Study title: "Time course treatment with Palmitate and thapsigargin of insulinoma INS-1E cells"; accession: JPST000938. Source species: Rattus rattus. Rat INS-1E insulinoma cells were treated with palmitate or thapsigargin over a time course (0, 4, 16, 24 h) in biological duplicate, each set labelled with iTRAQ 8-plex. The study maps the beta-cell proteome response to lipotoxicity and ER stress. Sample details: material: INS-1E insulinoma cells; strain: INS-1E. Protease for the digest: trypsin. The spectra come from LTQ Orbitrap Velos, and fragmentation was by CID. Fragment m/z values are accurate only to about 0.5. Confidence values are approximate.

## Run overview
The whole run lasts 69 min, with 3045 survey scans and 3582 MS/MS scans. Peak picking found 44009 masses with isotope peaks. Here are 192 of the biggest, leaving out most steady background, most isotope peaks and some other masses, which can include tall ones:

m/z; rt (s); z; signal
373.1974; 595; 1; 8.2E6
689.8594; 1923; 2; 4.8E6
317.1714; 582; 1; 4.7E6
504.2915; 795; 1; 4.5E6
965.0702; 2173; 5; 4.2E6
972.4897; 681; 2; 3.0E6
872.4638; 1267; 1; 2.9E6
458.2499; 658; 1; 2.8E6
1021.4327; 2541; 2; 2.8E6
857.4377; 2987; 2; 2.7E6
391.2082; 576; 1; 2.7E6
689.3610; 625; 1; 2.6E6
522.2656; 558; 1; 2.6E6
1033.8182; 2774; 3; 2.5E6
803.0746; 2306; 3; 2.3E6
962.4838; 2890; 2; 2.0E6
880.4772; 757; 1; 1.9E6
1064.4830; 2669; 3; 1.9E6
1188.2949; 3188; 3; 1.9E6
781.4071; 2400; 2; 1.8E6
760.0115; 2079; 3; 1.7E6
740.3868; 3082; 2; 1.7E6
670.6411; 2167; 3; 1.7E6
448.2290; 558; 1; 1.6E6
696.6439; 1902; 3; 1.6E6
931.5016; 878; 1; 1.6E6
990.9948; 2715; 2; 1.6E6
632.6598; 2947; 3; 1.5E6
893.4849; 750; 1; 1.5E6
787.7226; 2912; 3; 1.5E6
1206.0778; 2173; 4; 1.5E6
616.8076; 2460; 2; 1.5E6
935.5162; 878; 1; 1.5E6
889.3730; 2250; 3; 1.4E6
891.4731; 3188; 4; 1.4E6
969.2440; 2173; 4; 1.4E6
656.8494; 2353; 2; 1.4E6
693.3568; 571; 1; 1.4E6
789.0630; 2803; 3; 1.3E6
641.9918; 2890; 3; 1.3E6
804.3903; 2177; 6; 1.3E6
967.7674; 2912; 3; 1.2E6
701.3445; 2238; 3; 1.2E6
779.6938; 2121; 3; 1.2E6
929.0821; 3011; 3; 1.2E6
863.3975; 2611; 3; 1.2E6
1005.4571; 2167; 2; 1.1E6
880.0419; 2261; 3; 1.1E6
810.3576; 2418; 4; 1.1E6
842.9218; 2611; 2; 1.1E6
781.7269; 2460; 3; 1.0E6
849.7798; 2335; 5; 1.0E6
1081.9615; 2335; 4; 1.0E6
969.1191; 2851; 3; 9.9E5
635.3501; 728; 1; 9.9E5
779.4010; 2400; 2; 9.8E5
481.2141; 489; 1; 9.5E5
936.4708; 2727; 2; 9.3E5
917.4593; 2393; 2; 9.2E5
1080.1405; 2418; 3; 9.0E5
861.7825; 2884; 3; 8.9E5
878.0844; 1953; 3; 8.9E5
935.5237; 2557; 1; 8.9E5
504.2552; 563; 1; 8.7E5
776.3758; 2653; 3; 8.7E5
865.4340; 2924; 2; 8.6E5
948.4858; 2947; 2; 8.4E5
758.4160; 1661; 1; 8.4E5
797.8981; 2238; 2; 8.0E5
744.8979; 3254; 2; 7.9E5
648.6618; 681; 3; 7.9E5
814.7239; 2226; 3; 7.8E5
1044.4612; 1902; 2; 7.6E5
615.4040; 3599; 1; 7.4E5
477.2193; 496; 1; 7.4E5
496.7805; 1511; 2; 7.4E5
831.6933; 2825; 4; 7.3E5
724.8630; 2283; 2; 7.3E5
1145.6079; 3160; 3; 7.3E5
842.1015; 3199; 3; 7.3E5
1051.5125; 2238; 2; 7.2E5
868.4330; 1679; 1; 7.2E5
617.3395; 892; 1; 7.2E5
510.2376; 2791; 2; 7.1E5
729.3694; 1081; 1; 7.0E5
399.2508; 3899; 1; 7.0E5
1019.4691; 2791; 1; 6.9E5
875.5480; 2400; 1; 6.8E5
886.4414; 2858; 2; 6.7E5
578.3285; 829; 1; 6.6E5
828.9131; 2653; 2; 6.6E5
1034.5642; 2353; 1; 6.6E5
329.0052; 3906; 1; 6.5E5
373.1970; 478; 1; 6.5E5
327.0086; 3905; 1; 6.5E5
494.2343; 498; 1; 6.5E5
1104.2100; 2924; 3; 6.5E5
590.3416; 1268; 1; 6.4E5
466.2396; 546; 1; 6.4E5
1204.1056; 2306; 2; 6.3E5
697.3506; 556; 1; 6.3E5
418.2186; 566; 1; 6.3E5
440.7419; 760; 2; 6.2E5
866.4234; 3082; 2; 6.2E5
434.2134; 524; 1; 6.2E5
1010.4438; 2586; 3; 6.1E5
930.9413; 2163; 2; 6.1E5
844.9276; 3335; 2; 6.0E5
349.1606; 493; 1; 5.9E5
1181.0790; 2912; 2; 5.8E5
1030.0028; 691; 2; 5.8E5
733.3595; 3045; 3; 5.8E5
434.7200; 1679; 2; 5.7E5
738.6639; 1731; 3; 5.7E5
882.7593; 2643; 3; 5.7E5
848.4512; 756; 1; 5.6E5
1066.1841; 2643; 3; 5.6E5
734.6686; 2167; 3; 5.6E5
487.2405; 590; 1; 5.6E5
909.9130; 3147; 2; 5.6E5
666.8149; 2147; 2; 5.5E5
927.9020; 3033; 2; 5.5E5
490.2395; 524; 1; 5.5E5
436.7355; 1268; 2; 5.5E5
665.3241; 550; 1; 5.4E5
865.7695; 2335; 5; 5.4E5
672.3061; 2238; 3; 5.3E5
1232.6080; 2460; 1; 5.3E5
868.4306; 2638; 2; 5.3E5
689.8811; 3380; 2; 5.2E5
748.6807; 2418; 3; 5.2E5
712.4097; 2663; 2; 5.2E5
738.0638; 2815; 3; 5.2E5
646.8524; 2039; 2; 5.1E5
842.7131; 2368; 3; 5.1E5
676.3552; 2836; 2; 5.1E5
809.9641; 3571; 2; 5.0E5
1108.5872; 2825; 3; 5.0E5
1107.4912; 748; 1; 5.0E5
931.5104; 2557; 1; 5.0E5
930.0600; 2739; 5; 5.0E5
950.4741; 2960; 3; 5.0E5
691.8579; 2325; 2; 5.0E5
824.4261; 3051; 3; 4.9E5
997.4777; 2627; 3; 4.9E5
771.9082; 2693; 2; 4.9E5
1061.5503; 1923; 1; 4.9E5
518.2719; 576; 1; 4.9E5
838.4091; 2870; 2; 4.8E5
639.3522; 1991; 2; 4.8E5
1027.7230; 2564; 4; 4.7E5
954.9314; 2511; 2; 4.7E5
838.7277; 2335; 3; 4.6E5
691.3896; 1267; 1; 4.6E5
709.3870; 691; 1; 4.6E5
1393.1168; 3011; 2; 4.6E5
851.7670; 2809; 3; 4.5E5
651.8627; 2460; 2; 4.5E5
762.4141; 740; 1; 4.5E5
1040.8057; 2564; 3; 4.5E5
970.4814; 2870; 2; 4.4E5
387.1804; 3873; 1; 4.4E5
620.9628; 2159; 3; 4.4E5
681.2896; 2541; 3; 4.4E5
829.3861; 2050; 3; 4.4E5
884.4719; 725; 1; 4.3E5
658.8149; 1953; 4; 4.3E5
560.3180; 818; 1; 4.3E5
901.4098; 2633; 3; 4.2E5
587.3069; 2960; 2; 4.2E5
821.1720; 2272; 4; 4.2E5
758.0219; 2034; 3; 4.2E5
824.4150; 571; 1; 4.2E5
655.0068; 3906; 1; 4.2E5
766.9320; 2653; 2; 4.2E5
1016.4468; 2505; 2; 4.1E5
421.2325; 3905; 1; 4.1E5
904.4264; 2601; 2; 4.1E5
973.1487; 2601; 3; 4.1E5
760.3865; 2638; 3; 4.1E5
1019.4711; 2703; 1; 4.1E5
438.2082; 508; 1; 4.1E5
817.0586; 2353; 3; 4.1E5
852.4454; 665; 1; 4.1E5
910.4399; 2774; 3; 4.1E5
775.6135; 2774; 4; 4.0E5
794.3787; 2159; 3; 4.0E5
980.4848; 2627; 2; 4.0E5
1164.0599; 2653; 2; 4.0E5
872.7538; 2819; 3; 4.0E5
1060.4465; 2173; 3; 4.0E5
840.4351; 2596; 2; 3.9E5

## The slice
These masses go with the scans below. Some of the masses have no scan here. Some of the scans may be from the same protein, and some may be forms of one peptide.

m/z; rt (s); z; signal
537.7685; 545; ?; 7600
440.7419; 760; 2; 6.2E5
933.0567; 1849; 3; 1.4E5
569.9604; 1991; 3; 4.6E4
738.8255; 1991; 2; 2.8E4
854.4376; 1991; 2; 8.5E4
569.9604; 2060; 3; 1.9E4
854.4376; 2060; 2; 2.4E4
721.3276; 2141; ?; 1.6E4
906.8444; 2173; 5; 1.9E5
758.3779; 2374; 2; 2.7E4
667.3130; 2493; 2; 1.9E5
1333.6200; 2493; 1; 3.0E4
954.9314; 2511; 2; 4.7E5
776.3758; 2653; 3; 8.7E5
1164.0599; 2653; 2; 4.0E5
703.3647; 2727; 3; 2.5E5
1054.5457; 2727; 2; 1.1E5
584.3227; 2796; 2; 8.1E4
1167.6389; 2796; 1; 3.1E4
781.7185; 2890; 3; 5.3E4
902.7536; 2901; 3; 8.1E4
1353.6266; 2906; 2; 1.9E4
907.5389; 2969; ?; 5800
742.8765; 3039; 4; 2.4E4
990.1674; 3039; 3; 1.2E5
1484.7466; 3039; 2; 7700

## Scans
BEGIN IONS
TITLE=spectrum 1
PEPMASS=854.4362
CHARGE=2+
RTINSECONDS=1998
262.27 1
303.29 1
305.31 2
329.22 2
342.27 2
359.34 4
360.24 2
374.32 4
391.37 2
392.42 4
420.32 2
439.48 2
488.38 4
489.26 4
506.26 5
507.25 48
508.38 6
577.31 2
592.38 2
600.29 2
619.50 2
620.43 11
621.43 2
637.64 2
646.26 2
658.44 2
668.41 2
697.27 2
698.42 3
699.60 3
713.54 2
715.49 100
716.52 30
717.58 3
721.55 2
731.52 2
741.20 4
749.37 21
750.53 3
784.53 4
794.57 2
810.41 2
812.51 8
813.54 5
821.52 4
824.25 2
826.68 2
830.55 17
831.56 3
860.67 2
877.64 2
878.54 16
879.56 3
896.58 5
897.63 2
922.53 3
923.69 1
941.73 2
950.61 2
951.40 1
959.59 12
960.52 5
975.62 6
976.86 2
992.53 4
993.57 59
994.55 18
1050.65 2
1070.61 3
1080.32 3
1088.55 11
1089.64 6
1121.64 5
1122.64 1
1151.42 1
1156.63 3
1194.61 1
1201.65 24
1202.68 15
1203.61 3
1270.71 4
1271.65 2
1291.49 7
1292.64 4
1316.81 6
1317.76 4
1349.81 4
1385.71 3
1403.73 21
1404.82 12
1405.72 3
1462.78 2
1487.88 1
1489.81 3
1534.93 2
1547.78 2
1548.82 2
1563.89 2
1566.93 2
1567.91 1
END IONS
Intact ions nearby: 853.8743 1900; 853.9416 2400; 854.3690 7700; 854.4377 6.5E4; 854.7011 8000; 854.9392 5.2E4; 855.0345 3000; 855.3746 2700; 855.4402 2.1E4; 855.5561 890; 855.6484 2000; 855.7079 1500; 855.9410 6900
Rank 1: [iTRAQ8plex]-SDIEEN[Deamidated]GAVEIAR
P(correct): 0.99
Annotation: y3 359.34, y3 isotope 360.24, b1 392.42, y4 488.38, b2-H2O 489.26, b2 507.25, b2 isotope 508.38, b3 620.43, b3 isotope 621.43, y6 658.44, y7-NH3 698.42, y7 715.49, y7 isotope 716.52, a4 721.55, b4-H2O 731.52, b4 749.37, b4 isotope 750.53, y8-H2O 812.51, y8 830.55, y8 isotope 831.56, b5 878.54, b5 isotope 879.56, y9 959.59, y9 isotope 960.52, b6-H2O 975.62, b6 993.57, b6 isotope 994.55, y10-H2O 1070.61, y10 1088.55, y10 isotope 1089.64, b8 1121.64, b8 isotope 1122.64, y11 1201.65, y12 1316.81, y12 isotope 1317.76, b10 1349.81, b11 1462.78

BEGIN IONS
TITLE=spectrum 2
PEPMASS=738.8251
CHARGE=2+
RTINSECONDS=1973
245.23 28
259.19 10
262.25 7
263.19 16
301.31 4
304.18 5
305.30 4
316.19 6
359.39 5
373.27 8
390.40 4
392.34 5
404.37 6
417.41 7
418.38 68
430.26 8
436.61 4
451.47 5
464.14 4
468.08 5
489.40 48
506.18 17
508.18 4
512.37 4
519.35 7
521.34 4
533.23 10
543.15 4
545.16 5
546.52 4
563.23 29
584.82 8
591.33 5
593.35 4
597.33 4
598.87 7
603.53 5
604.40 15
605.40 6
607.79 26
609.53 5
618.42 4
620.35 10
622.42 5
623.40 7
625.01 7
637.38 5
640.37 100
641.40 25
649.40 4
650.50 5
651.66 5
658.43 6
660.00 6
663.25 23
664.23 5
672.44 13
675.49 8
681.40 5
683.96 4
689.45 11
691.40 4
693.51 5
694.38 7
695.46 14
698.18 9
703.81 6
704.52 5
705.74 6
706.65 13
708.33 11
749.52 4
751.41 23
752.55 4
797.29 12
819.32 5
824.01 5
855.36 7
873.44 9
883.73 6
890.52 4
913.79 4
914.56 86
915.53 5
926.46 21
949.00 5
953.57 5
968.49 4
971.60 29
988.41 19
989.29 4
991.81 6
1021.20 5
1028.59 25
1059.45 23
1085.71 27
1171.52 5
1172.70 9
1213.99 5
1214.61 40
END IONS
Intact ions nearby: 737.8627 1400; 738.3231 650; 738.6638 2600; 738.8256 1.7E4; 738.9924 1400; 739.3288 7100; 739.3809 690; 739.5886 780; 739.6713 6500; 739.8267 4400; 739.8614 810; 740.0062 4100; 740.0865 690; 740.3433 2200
Rank 1: [iTRAQ8plex]-LADM[Oxidation]YGGGEED
P(correct): 0.99
Annotation: y2 263.19, a1 390.40, y3 392.34, b1 418.38, b2 489.40, y5 506.18, y6 563.23, b3 604.40, b3 isotope 605.40, y7-H2O 708.33, b4 751.41, b4 isotope 752.55, y8-H2O 855.36, y8 873.44, b5 914.56, b5 isotope 915.53, b6-H2O 953.57, b6 971.60, y9 988.41, y9 isotope 989.29, b7 1028.59, y10 1059.45, b8 1085.71, b9 1214.61

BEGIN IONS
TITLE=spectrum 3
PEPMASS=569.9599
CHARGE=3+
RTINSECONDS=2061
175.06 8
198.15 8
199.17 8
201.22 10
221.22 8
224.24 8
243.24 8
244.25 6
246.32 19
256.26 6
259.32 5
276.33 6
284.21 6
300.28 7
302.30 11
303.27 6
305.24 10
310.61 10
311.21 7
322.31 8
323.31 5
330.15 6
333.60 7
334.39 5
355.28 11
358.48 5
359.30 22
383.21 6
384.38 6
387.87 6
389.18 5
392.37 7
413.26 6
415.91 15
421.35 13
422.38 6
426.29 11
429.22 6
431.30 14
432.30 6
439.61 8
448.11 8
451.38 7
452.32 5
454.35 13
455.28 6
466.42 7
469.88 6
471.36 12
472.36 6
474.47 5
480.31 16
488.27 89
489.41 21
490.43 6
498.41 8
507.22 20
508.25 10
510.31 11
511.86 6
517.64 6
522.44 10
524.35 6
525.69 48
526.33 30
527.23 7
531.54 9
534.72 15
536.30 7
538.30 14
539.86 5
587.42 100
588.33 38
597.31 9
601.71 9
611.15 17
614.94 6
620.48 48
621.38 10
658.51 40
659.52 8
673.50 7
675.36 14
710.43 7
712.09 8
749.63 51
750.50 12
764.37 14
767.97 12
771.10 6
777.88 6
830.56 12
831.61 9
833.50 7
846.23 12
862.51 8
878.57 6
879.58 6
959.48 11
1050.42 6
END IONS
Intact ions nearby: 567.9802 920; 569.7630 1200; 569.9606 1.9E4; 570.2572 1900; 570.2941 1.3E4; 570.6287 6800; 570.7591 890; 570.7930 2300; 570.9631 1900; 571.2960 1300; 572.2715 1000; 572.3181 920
The same neutral mass as scan 1, in a different charge state. The peaks in common include scan 1's b3, b4, b5, y3, y4, y6, y8 and y9.
Rank 1: [iTRAQ8plex]-SDIEEN[Deamidated]GAVEIAR
P(correct): 0.90
Annotation: y1 175.06, y2 246.32, y7++ 358.48, y3 359.30, b1 392.37, y8++ 415.91, y4-NH3 or y9-H2O++ 471.36, y9++ 480.31, y4 488.27, y4 isotope 489.41, b2 507.22, b7++ 525.69, y5 587.42, y5 isotope 588.33, y11++ 601.71, b9++ 611.15, b3 620.48, b3 isotope 621.38, y6 658.51, y6 isotope 659.52, b10++ 675.36, b4 749.63, b4 isotope 750.50, y8 830.56, b5 878.57, y9 959.48

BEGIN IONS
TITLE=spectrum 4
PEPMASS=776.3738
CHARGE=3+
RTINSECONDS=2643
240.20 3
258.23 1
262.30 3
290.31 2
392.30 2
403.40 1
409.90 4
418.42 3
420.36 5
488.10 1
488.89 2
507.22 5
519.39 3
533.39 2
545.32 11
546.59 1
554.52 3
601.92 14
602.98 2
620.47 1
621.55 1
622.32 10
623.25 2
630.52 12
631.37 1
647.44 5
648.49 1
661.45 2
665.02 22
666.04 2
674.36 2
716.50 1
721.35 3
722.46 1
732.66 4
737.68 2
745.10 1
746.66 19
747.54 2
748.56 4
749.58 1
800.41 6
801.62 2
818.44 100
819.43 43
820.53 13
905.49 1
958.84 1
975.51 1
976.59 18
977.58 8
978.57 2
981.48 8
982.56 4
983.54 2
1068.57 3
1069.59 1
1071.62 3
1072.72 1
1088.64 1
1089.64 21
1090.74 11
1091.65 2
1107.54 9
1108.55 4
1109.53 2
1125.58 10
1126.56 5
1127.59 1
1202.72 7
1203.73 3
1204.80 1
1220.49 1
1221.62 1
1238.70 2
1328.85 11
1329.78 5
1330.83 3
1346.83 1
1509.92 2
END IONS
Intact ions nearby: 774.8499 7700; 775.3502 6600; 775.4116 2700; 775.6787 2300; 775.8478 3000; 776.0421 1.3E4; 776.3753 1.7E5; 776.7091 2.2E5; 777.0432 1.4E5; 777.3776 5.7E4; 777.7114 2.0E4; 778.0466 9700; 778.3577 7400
Rank 1: [iTRAQ8plex]-LDQEDALLGSYPVDDGC[Carbamidomethyl]R
P(correct): 0.99
Annotation: y3 392.30, y7++ 409.90, b1 418.42, y4 507.22, b2 533.39, b7++ 545.32, b8++ 601.92, y5 622.32, y5 isotope 623.25, b9++ 630.52, b3 661.45, b10-H2O++ 665.02, y6 721.35, y6 isotope 722.46, b11-H2O++ 746.66, y7-H2O 800.41, y7 818.44, y7 isotope 819.43, b6 976.59, b6 isotope 977.58, y8 981.48, y8 isotope 982.56, y9 1068.57, y9 isotope 1069.59, b7-H2O 1071.62, b7-H2O isotope 1072.72, b7 1089.64, b7 isotope 1090.74, y10-H2O 1107.54, y10 1125.58, y10 isotope 1126.56, b8 1202.72, b8 isotope 1203.73, y11 1238.70, b10-H2O 1328.85, b10 1346.83

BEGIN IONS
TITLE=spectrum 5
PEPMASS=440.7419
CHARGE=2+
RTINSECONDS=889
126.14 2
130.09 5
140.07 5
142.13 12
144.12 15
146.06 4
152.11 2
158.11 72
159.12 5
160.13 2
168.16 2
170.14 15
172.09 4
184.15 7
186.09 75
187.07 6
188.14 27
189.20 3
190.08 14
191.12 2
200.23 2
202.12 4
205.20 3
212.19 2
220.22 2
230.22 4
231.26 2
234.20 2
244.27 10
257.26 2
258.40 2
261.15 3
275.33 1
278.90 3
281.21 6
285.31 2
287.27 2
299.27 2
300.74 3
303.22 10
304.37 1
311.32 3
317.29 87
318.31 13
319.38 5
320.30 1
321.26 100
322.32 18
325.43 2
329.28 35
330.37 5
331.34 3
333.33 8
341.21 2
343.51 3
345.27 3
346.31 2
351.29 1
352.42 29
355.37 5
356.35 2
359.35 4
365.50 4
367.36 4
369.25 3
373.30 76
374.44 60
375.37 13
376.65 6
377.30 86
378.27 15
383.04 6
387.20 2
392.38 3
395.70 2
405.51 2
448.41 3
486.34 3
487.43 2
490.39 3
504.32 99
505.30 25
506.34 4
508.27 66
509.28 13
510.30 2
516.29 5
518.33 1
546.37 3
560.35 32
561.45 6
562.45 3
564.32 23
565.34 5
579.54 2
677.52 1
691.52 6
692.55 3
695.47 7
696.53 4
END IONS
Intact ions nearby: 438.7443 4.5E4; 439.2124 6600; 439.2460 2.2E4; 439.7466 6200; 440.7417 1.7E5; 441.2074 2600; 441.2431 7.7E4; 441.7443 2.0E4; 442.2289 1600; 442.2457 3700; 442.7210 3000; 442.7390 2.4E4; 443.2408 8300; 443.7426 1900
Rank 1: unidentified

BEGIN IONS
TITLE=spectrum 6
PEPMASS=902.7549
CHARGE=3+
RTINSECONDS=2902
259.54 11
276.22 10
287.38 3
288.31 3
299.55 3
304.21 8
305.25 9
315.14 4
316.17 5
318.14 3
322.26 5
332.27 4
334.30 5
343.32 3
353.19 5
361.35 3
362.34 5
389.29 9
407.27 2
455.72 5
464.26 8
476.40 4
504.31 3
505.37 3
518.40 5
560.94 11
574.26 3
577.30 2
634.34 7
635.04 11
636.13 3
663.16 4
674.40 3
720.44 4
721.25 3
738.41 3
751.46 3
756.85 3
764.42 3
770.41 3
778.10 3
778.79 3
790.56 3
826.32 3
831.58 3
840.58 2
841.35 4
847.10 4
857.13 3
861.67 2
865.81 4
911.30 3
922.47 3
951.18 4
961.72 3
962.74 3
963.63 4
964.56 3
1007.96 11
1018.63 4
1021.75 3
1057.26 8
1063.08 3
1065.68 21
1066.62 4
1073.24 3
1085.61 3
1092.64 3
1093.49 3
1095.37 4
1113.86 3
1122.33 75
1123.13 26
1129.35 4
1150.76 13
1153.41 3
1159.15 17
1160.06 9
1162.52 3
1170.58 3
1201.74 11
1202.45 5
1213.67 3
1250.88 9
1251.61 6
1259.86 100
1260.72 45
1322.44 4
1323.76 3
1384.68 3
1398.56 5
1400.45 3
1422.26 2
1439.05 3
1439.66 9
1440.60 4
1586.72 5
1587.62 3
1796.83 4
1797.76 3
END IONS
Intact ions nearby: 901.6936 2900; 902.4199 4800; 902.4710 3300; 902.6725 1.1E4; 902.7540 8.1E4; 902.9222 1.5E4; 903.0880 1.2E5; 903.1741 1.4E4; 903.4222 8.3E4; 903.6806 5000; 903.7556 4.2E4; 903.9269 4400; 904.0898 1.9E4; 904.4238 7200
Rank 1: [iTRAQ8plex]-GRPPPTPLFGDDDDDDDIGW[Dioxidation]LG
P(correct): 0.90
Annotation: a1 334.30, b1 362.34, y3-H2O 389.29, y3 407.27, y4 464.26, b2 518.40, b8++ 560.94, y5 577.30, y6-H2O 674.40, b12++ 778.10, y8 922.47, b16++ or b7 1007.96, b17++ 1065.68, b18++ 1122.33, b19++ 1150.76, b9-NH3 or b20-H2O++ 1250.88, b20++ 1259.86, y13 1439.66, y13 isotope 1440.60, y14 1586.72, y14 isotope 1587.62, y16 1796.83, y16 isotope 1797.76

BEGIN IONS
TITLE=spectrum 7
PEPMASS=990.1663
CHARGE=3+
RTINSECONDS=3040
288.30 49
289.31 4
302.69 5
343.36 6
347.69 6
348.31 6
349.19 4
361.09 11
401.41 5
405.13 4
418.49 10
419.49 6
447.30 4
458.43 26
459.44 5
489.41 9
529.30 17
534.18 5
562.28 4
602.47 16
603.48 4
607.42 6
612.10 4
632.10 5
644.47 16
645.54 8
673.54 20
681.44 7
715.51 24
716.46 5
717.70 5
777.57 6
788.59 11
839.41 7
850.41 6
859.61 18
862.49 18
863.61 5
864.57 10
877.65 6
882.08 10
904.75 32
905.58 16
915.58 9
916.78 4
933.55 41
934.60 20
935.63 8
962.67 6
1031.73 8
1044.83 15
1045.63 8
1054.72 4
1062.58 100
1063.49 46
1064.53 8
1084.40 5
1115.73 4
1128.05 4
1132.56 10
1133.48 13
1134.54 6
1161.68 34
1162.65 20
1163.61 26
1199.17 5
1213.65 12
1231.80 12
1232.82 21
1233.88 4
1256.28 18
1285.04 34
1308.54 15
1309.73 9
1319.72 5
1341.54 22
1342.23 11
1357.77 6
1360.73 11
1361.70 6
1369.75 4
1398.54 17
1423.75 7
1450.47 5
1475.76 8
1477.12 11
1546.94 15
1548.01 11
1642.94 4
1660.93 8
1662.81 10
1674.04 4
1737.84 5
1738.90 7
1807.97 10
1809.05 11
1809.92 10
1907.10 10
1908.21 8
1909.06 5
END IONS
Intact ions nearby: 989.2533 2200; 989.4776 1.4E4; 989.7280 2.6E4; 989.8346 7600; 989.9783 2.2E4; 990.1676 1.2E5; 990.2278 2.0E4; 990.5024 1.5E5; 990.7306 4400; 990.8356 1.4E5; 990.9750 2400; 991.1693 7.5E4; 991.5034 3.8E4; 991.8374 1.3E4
Rank 1: [iTRAQ8plex]-LALADAGDTVEDANFVEAM[Oxidation]ADAGILR
P(correct): 0.99
Annotation: y2 288.30, y3 401.41, b1 418.49, y4 458.43, y4 isotope 459.44, b2 489.41, y5 529.30, b3 602.47, b3 isotope 603.48, y6 644.47, b4 673.54, y7 715.51, y7 isotope 716.46, b5 788.59, b6 859.61, y8 862.49, y8 isotope 863.61, b15++ 904.75, y9-H2O 915.58, y9-H2O isotope 916.78, y9 933.55, y9 isotope 934.60, b8 1031.73, y10 1062.58, y10 isotope 1063.49, b9 1132.56, y11 1161.68, y11 isotope 1162.65, b10 1231.80, b22++ 1256.28, b23++ 1285.04, b24++ 1341.54, b11 1360.73, b11 isotope 1361.70, b13 1546.94, b13 isotope 1548.01, b14-H2O 1642.94, b14 1660.93, y16 1737.84, b15 1807.97, b15 isotope 1809.05, b16 1907.10, b16 isotope 1908.21

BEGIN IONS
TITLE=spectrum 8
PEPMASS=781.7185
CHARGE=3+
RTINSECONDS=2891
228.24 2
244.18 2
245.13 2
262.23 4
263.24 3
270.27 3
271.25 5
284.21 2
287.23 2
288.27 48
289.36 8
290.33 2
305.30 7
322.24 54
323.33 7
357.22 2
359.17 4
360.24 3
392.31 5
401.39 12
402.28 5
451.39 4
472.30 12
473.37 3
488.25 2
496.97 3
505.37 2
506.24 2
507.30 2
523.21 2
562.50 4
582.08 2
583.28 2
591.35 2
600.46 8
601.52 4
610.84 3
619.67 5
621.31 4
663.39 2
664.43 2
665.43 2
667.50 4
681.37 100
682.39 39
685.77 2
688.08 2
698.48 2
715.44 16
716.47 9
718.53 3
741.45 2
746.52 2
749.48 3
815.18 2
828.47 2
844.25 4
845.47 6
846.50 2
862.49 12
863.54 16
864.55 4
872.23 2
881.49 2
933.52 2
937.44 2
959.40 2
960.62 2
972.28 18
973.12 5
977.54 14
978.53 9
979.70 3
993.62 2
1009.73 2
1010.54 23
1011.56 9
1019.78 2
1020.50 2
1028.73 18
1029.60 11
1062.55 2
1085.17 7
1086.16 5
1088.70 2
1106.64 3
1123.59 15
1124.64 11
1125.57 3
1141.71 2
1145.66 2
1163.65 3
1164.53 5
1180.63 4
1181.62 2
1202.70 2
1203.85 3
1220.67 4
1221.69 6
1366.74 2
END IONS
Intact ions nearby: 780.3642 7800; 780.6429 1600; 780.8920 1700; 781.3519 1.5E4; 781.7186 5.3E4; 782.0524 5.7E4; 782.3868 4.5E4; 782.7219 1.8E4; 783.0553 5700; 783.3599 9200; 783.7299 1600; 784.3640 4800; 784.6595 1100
Rank 1: [iTRAQ8plex]-STN[Ammonia-loss]GDTFLGGEDFDQALLR
P(correct): 0.60
Competing matches: something else (0.40)
Annotation: y2-H2O 270.27, y2-NH3 271.25, y2 288.27, b1 392.31, y3 401.39, y3 isotope 402.28, y4 472.30, y4 isotope 473.37, y5 600.46, y5 isotope 601.52, y12++ 667.50, y6 715.44, y6 isotope 716.47, y7 862.49, b6 or b14-H2O++ 863.54, b16++ 972.28, y8 977.54, y8 isotope 978.53, b7 1010.54, b7 isotope 1011.56, b17++ 1028.73, b18++ 1085.17, y9 1106.64, b8 1123.59, b8 isotope 1124.64, y10 1163.65, b9 1180.63, b9 isotope 1181.62, y11 1220.67

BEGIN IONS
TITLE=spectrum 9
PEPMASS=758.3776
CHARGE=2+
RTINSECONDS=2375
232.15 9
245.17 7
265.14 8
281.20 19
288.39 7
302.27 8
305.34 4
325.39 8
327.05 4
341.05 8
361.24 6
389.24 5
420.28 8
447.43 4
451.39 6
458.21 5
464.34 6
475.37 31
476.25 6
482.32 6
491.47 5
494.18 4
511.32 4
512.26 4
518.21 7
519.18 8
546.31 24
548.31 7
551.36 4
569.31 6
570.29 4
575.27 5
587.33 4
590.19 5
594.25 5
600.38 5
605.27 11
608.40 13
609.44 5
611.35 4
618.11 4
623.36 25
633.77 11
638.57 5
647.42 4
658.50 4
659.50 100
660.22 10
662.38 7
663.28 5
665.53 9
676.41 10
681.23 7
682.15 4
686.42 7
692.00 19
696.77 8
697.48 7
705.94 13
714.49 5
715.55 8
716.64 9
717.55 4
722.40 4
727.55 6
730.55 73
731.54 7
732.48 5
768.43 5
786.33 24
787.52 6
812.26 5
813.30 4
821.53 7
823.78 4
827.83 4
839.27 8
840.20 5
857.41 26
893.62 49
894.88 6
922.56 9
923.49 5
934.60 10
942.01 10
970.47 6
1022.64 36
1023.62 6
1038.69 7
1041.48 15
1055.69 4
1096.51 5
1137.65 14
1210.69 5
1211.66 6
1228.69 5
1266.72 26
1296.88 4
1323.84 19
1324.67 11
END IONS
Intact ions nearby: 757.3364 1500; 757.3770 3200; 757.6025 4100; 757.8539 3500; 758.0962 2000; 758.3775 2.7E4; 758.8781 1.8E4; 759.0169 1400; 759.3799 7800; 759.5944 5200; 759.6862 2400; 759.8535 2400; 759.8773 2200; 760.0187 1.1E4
Rank 1: [iTRAQ8plex]-GIAIAYEDEGSS
P(correct): 0.99
Annotation: y3-H2O 232.15, y4-H2O 361.24, a2 447.43, b2 475.37, y5 494.18, b3 546.31, y6-H2O 605.27, y6 623.36, b4 659.50, b5 730.55, b5 isotope 731.54, y7 786.33, y7 isotope 787.52, y8-H2O 839.27, y8-H2O isotope 840.20, y8 857.41, b6 893.62, y9 970.47, b7 1022.64, b7 isotope 1023.62, y10 1041.48, b8 1137.65, b9 1266.72, b10 1323.84, b10 isotope 1324.67

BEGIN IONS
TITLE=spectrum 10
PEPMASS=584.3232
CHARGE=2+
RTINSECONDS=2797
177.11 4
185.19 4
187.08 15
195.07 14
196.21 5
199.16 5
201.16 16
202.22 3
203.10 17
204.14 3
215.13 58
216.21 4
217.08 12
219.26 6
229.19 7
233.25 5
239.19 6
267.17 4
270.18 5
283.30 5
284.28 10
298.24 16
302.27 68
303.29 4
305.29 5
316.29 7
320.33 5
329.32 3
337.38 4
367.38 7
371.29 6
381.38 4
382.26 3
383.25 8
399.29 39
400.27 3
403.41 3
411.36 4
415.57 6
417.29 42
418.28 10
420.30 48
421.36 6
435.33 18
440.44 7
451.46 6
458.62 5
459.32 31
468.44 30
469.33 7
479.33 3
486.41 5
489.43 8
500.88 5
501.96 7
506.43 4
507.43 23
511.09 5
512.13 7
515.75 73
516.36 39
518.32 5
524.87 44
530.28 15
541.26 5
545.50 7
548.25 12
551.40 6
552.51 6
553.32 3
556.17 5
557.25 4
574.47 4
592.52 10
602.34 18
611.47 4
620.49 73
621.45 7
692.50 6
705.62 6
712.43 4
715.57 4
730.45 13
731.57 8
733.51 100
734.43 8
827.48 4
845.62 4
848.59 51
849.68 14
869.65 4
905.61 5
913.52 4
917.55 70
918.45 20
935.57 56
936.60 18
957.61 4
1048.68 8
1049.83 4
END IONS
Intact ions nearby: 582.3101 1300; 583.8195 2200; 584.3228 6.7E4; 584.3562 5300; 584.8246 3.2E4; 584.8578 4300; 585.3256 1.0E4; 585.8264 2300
Rank 1: [iTRAQ8plex]-DSLIDSLT
P(correct): 0.95
Annotation: y2 233.25, y3-H2O 302.27, y3 320.33, b1 420.30, b1 isotope 421.36, y4 435.33, a2 479.33, b2-H2O 489.43, b2 507.43, a3 592.52, b3-H2O 602.34, b3 620.49, b3 isotope 621.45, b4-H2O 715.57, y7-H2O 730.45, b4 733.51, b4 isotope 734.43, b5 848.59, b5 isotope 849.68, b6-H2O 917.55, b6-H2O isotope 918.45, b6 935.57, b6 isotope 936.60, b7 1048.68, b7 isotope 1049.83

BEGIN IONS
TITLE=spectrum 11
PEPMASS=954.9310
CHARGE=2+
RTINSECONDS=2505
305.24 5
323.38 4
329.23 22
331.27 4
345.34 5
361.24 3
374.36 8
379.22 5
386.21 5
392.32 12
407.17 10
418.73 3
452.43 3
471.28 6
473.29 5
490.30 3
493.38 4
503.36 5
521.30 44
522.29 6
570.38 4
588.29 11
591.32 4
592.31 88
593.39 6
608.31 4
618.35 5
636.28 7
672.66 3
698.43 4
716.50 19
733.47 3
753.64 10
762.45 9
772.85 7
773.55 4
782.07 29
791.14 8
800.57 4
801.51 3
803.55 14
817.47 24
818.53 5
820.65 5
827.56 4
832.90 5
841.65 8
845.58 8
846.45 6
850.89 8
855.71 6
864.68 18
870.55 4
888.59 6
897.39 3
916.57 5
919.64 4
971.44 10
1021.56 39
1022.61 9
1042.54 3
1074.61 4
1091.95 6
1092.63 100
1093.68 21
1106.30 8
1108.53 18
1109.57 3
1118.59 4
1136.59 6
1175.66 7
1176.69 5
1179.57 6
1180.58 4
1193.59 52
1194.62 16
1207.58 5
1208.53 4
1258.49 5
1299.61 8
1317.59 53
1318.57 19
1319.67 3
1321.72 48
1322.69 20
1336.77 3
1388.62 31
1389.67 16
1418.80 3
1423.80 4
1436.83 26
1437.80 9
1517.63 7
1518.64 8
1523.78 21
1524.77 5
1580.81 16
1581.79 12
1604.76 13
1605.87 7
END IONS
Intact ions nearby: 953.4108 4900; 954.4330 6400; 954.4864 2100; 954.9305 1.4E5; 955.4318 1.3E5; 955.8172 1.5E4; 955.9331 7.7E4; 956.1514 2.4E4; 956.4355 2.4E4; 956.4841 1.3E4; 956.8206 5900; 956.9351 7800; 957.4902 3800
Rank 1: [iTRAQ8plex]-SEAPNW[Dioxidation]ATQDSGFY
P(correct): 0.90
Annotation: y2 329.23, y3 386.21, b1 392.32, y4 473.29, a2 493.38, b2-H2O 503.36, b2 521.30, b2 isotope 522.29, y5-H2O 570.38, y5 588.29, b3 592.31, b3 isotope 593.39, y6-H2O 698.43, y6 716.50, b5 803.55, y7 817.47, y7 isotope 818.53, y8 888.59, b6 1021.56, b6 isotope 1022.61, b7-H2O 1074.61, b7 1092.63, b7 isotope 1093.68, b8-H2O 1175.66, b8 1193.59, b8 isotope 1194.62, y11-H2O 1299.61, y11 1317.59, y11 isotope 1318.57, b9 1321.72, b9 isotope 1322.69, y12 1388.62, y12 isotope 1389.67, b10-H2O 1418.80, b10 1436.83, b10 isotope 1437.80, y13 1517.63, y13 isotope 1518.64, b11 1523.78, b11 isotope 1524.77, b12 1580.81, b12 isotope 1581.79

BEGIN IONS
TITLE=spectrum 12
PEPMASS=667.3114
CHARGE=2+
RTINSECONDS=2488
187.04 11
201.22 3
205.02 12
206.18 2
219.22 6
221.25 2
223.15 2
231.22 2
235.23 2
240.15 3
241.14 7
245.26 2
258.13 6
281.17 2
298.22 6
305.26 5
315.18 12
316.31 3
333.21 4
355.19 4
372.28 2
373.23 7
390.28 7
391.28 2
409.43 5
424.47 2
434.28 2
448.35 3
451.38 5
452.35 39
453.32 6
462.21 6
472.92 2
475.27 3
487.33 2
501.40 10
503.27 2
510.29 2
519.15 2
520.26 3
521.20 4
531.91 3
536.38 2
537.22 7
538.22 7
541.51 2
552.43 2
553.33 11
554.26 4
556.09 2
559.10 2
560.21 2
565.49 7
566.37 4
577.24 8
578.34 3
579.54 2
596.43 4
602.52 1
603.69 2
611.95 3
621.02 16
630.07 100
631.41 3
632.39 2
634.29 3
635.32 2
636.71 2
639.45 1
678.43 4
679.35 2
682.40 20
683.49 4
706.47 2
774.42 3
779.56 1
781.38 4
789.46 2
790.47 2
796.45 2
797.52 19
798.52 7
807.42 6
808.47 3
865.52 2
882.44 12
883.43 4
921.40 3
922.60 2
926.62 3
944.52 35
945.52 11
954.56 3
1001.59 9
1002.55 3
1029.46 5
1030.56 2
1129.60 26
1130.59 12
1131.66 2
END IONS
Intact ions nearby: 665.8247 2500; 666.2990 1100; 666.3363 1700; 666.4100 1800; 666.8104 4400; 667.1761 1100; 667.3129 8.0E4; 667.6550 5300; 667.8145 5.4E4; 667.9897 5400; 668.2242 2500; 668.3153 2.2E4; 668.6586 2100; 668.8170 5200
Rank 1: [iTRAQ8plex]-FTEDFGQEG
P(correct): 0.99
Annotation: y2-H2O 187.04, y2 205.02, y3-H2O 315.18, y3 333.21, y4-NH3 373.23, y4 390.28, y4 isotope 391.28, b1 452.35, b1 isotope 453.32, y5-NH3 520.26, y5 537.22, b2 553.33, b2 isotope 554.26, y6-H2O 634.29, b3 682.40, b3 isotope 683.49, y7 781.38, b4 797.52, b4 isotope 798.52, y8 882.44, y8 isotope 883.43, b5 944.52, b5 isotope 945.52, b6 1001.59, b6 isotope 1002.55, b7 1129.60, b7 isotope 1130.59

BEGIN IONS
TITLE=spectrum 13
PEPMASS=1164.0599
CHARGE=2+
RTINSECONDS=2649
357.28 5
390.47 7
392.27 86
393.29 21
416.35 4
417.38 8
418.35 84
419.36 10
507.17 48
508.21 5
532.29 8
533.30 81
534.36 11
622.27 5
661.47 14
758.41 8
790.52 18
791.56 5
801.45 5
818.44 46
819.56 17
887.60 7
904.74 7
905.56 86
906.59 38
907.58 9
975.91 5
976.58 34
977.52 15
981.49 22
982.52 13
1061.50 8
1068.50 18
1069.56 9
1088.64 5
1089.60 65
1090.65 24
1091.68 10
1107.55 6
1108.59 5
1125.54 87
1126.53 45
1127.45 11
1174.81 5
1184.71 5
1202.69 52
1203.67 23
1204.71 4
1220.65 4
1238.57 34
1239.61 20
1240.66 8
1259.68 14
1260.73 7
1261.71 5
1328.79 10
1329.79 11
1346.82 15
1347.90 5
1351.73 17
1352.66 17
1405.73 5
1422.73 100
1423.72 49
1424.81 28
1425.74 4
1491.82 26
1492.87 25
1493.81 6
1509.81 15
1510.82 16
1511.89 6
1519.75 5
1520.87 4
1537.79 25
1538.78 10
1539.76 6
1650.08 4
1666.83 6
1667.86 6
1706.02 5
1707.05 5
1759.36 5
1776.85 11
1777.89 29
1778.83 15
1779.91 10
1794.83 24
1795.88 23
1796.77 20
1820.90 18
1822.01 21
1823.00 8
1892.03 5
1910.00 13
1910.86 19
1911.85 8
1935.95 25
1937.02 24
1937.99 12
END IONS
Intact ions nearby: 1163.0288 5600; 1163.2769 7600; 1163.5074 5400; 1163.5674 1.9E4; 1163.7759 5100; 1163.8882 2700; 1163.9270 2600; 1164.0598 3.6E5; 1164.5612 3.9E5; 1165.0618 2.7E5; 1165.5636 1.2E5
Same neutral mass as scan 4, at another charge and at about the same time. Shared peaks include scan 4's y3, y4, y5, y7, y8, y9, y10 and y11.
Rank 1: [iTRAQ8plex]-LDQEDALLGSYPVDDGC[Carbamidomethyl]R
P(correct): 0.99
Annotation: a1 390.47, y3 392.27, y3 isotope 393.29, b1 418.35, b1 isotope 419.36, y4 507.17, y4 isotope 508.21, b2 533.30, b2 isotope 534.36, y5 622.27, b3 661.47, b4 790.52, b4 isotope 791.56, y7-NH3 801.45, y7 818.44, y7 isotope 819.56, b5-H2O 887.60, b5 905.56, b5 isotope 906.59, b6 976.58, b6 isotope 977.52, y8 981.49, y8 isotope 982.52, y9 1068.50, y9 isotope 1069.56, b7 1089.60, b7 isotope 1090.65, y10-H2O 1107.55, y10 1125.54, y10 isotope 1126.53, a8 1174.81, b8-H2O 1184.71, b8 1202.69, b8 isotope 1203.67, y11-H2O 1220.65, y11 1238.57, y11 isotope 1239.61, b9 1259.68, b9 isotope 1260.73, b10-H2O 1328.79, b10-NH3 1329.79, b10 1346.82, b10 isotope 1347.90, y12 1351.73, y12 isotope 1352.66, y13-NH3 1405.73, y13 1422.73, y13 isotope 1423.72, b11-H2O 1491.82, b11-H2O isotope 1492.87, b11 1509.81, b11 isotope 1510.82, y14-H2O 1519.75, y14-H2O isotope 1520.87, y14 1537.79, y14 isotope 1538.78, y15 1666.83, y15 isotope 1667.86, b13 1706.02, b13 isotope 1707.05, y16-H2O 1776.85, y16-NH3 1777.89, y16-NH3 isotope 1778.83, y16 1794.83, y16 isotope 1795.88, b14 1820.90, b14 isotope 1822.01, y17 1910.00, b15 1935.95, b15 isotope 1937.02

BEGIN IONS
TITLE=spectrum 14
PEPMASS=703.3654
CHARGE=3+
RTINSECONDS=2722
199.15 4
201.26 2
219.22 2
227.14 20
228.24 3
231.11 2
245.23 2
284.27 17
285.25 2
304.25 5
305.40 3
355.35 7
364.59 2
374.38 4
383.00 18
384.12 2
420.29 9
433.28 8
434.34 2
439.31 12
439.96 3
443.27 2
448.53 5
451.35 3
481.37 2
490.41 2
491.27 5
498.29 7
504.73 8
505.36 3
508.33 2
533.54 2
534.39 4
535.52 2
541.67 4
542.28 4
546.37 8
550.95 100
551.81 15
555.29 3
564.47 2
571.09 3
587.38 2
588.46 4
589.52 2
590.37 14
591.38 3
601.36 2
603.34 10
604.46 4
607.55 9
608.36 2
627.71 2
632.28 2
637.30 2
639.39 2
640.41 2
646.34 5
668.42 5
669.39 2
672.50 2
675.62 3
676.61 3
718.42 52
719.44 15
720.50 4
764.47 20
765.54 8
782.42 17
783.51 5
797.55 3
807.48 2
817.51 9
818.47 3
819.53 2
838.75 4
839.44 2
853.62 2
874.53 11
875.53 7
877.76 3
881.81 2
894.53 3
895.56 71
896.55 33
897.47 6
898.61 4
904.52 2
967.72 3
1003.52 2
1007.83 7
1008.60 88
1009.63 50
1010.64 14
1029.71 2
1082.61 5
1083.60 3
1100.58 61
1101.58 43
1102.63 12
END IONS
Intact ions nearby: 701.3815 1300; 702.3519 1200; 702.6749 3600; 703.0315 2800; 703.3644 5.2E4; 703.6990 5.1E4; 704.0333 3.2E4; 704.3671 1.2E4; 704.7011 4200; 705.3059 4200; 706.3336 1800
Rank 1: [iTRAQ8plex]-DNFTLIPEGVN[Deamidated]GIEER
P(correct): 0.98
Annotation: y2 304.25, b1 420.29, y3 433.28, y3 isotope 434.34, b2 534.39, y4 546.37, y10++ 550.95, y5 603.34, y5 isotope 604.46, y11++ 607.55, y6 718.42, y6 isotope 719.44, b4-H2O 764.47, b4-H2O isotope 765.54, b4 782.42, b4 isotope 783.51, y7 817.51, y7 isotope 818.47, y8 874.53, y8 isotope 875.53, b5 895.56, b5 isotope 896.55, y9 1003.52, b6 1008.60, b6 isotope 1009.63, y10-H2O 1082.61, y10 1100.58, y10 isotope 1101.58

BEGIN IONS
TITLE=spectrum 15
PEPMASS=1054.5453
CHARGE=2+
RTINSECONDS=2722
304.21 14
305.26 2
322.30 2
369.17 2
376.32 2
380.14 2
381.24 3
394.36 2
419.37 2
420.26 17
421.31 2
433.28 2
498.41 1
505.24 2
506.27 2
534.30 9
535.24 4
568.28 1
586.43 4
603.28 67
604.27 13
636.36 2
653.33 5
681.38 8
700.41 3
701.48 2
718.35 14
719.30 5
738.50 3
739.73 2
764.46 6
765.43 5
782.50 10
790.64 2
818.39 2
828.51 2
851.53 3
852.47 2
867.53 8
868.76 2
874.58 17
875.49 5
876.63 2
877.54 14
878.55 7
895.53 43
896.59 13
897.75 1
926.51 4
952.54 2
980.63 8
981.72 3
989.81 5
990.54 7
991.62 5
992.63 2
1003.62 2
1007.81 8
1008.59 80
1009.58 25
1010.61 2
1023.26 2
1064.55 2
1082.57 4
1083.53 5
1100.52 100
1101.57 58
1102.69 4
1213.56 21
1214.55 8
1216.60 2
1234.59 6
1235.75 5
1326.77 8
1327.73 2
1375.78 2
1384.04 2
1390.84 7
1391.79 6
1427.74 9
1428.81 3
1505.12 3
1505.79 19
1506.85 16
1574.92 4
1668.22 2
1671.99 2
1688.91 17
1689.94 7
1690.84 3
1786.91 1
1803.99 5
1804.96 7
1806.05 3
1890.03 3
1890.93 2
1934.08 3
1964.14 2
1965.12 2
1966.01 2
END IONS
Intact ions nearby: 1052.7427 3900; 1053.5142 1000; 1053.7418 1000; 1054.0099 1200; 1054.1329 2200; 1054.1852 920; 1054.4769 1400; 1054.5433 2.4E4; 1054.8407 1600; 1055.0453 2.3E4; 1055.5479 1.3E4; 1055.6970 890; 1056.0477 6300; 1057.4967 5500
Same neutral mass as scan 14, in a different charge state and at about the same time. Shared peaks include that scan's b5, b6, y2, y5, y6, y8, y9 and y10.
Rank 1: [iTRAQ8plex]-DNFTLIPEGVN[Deamidated]GIEER
P(correct): 0.99
Annotation: y2 304.21, b1 420.26, b1 isotope 421.31, a2 506.27, b2 534.30, b2 isotope 535.24, y5 603.28, y5 isotope 604.27, a3 653.33, b3 681.38, y6-H2O 700.41, y6-H2O isotope 701.48, y6 718.35, y6 isotope 719.30, b4-H2O 764.46, b4 782.50, a5 867.53, y8 874.58, y8 isotope 875.49, b5-H2O 877.54, b5 895.53, b5 isotope 896.59, a6 980.63, b6-H2O 990.54, y9 1003.62, b6 1008.59, b6 isotope 1009.58, y10-H2O 1082.57, y10-NH3 1083.53, y10 1100.52, y10 isotope 1101.57, y11 1213.56, y11 isotope 1214.55, b8 1234.59, b8 isotope 1235.75, y12 1326.77, y12 isotope 1327.73, b10 1390.84, b10 isotope 1391.79, y13 1427.74, y13 isotope 1428.81, b11 1505.79, b11 isotope 1506.85, y14 1574.92, y15 1688.91, y15 isotope 1689.94, b14-H2O 1786.91, b14 1804.96, b14 isotope 1806.05, b15 1934.08

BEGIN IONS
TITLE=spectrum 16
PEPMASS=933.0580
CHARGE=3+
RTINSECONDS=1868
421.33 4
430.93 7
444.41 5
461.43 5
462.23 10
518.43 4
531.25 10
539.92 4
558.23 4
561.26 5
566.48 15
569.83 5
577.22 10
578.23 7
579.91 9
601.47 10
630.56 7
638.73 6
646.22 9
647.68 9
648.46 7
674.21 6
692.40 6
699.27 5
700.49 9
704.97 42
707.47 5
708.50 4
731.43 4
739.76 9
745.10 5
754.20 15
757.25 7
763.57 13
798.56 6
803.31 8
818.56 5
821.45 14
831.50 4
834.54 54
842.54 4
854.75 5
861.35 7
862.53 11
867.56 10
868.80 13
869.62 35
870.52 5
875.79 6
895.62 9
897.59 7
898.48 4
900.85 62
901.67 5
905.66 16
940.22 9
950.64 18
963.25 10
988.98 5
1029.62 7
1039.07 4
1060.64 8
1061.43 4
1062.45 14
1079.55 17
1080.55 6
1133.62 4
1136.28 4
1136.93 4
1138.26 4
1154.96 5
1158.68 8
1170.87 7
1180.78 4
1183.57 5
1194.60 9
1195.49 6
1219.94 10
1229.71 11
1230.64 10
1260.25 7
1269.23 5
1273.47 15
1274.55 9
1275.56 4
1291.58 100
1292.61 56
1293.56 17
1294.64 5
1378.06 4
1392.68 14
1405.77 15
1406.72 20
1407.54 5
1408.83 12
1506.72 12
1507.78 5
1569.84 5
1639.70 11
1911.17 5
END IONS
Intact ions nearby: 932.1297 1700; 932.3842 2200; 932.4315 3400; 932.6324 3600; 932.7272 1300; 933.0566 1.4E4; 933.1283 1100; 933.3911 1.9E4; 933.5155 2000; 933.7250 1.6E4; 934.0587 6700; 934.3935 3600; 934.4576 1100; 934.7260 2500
Rank 1: unknown

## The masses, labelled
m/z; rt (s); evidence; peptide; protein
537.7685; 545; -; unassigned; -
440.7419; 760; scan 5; unassigned; -
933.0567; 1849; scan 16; unassigned; -
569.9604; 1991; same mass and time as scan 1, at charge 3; [iTRAQ8plex]-SDIEEN[Deamidated]GAVEIAR; Prkar2b
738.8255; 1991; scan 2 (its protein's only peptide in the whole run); [iTRAQ8plex]-LADM[Oxidation]YGGGEED; Cdh1 (rests on one peptide)
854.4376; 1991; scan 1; [iTRAQ8plex]-SDIEEN[Deamidated]GAVEIAR; Prkar2b
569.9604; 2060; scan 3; [iTRAQ8plex]-SDIEEN[Deamidated]GAVEIAR; Prkar2b
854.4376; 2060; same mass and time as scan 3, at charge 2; [iTRAQ8plex]-SDIEEN[Deamidated]GAVEIAR; Prkar2b
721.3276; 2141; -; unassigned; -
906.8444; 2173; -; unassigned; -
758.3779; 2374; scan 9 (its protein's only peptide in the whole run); [iTRAQ8plex]-GIAIAYEDEGSS; Dph2 (rests on one peptide)
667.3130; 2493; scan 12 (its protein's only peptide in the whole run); [iTRAQ8plex]-FTEDFGQEG; Vps4b (rests on one peptide)
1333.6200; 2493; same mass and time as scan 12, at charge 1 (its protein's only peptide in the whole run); [iTRAQ8plex]-FTEDFGQEG; Vps4b (rests on one peptide)
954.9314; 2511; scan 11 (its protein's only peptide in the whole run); [iTRAQ8plex]-SEAPNW[Dioxidation]ATQDSGFY; Eif3e (rests on one peptide)
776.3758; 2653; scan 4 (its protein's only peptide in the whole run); [iTRAQ8plex]-LDQEDALLGSYPVDDGC[Carbamidomethyl]R; Tbcb (rests on one peptide)
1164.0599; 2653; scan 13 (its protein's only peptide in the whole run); [iTRAQ8plex]-LDQEDALLGSYPVDDGC[Carbamidomethyl]R; Tbcb (rests on one peptide)
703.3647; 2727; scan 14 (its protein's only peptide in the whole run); [iTRAQ8plex]-DNFTLIPEGVN[Deamidated]GIEER; Crmp1 (rests on one peptide)
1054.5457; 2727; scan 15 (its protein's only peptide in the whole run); [iTRAQ8plex]-DNFTLIPEGVN[Deamidated]GIEER; Crmp1 (rests on one peptide)
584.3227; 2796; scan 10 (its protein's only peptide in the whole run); [iTRAQ8plex]-DSLIDSLT; Eif6 (rests on one peptide)
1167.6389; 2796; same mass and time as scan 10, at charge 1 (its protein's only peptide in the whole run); [iTRAQ8plex]-DSLIDSLT; Eif6 (rests on one peptide)
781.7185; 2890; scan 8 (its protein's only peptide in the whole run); [iTRAQ8plex]-STN[Ammonia-loss]GDTFLGGEDFDQALLR (uncertain); Hspa9, if the peptide is right (rests on one peptide)
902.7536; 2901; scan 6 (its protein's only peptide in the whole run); [iTRAQ8plex]-GRPPPTPLFGDDDDDDDIGW[Dioxidation]LG; Fkbp15 (rests on one peptide)
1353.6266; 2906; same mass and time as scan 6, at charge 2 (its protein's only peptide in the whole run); [iTRAQ8plex]-GRPPPTPLFGDDDDDDDIGW[Dioxidation]LG; Fkbp15 (rests on one peptide)
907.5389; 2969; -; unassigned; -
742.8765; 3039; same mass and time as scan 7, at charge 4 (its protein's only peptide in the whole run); [iTRAQ8plex]-LALADAGDTVEDANFVEAM[Oxidation]ADAGILR; Lars1 (rests on one peptide)
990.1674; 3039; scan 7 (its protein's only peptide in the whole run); [iTRAQ8plex]-LALADAGDTVEDANFVEAM[Oxidation]ADAGILR; Lars1 (rests on one peptide)
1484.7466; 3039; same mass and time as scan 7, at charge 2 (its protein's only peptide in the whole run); [iTRAQ8plex]-LALADAGDTVEDANFVEAM[Oxidation]ADAGILR; Lars1 (rests on one peptide)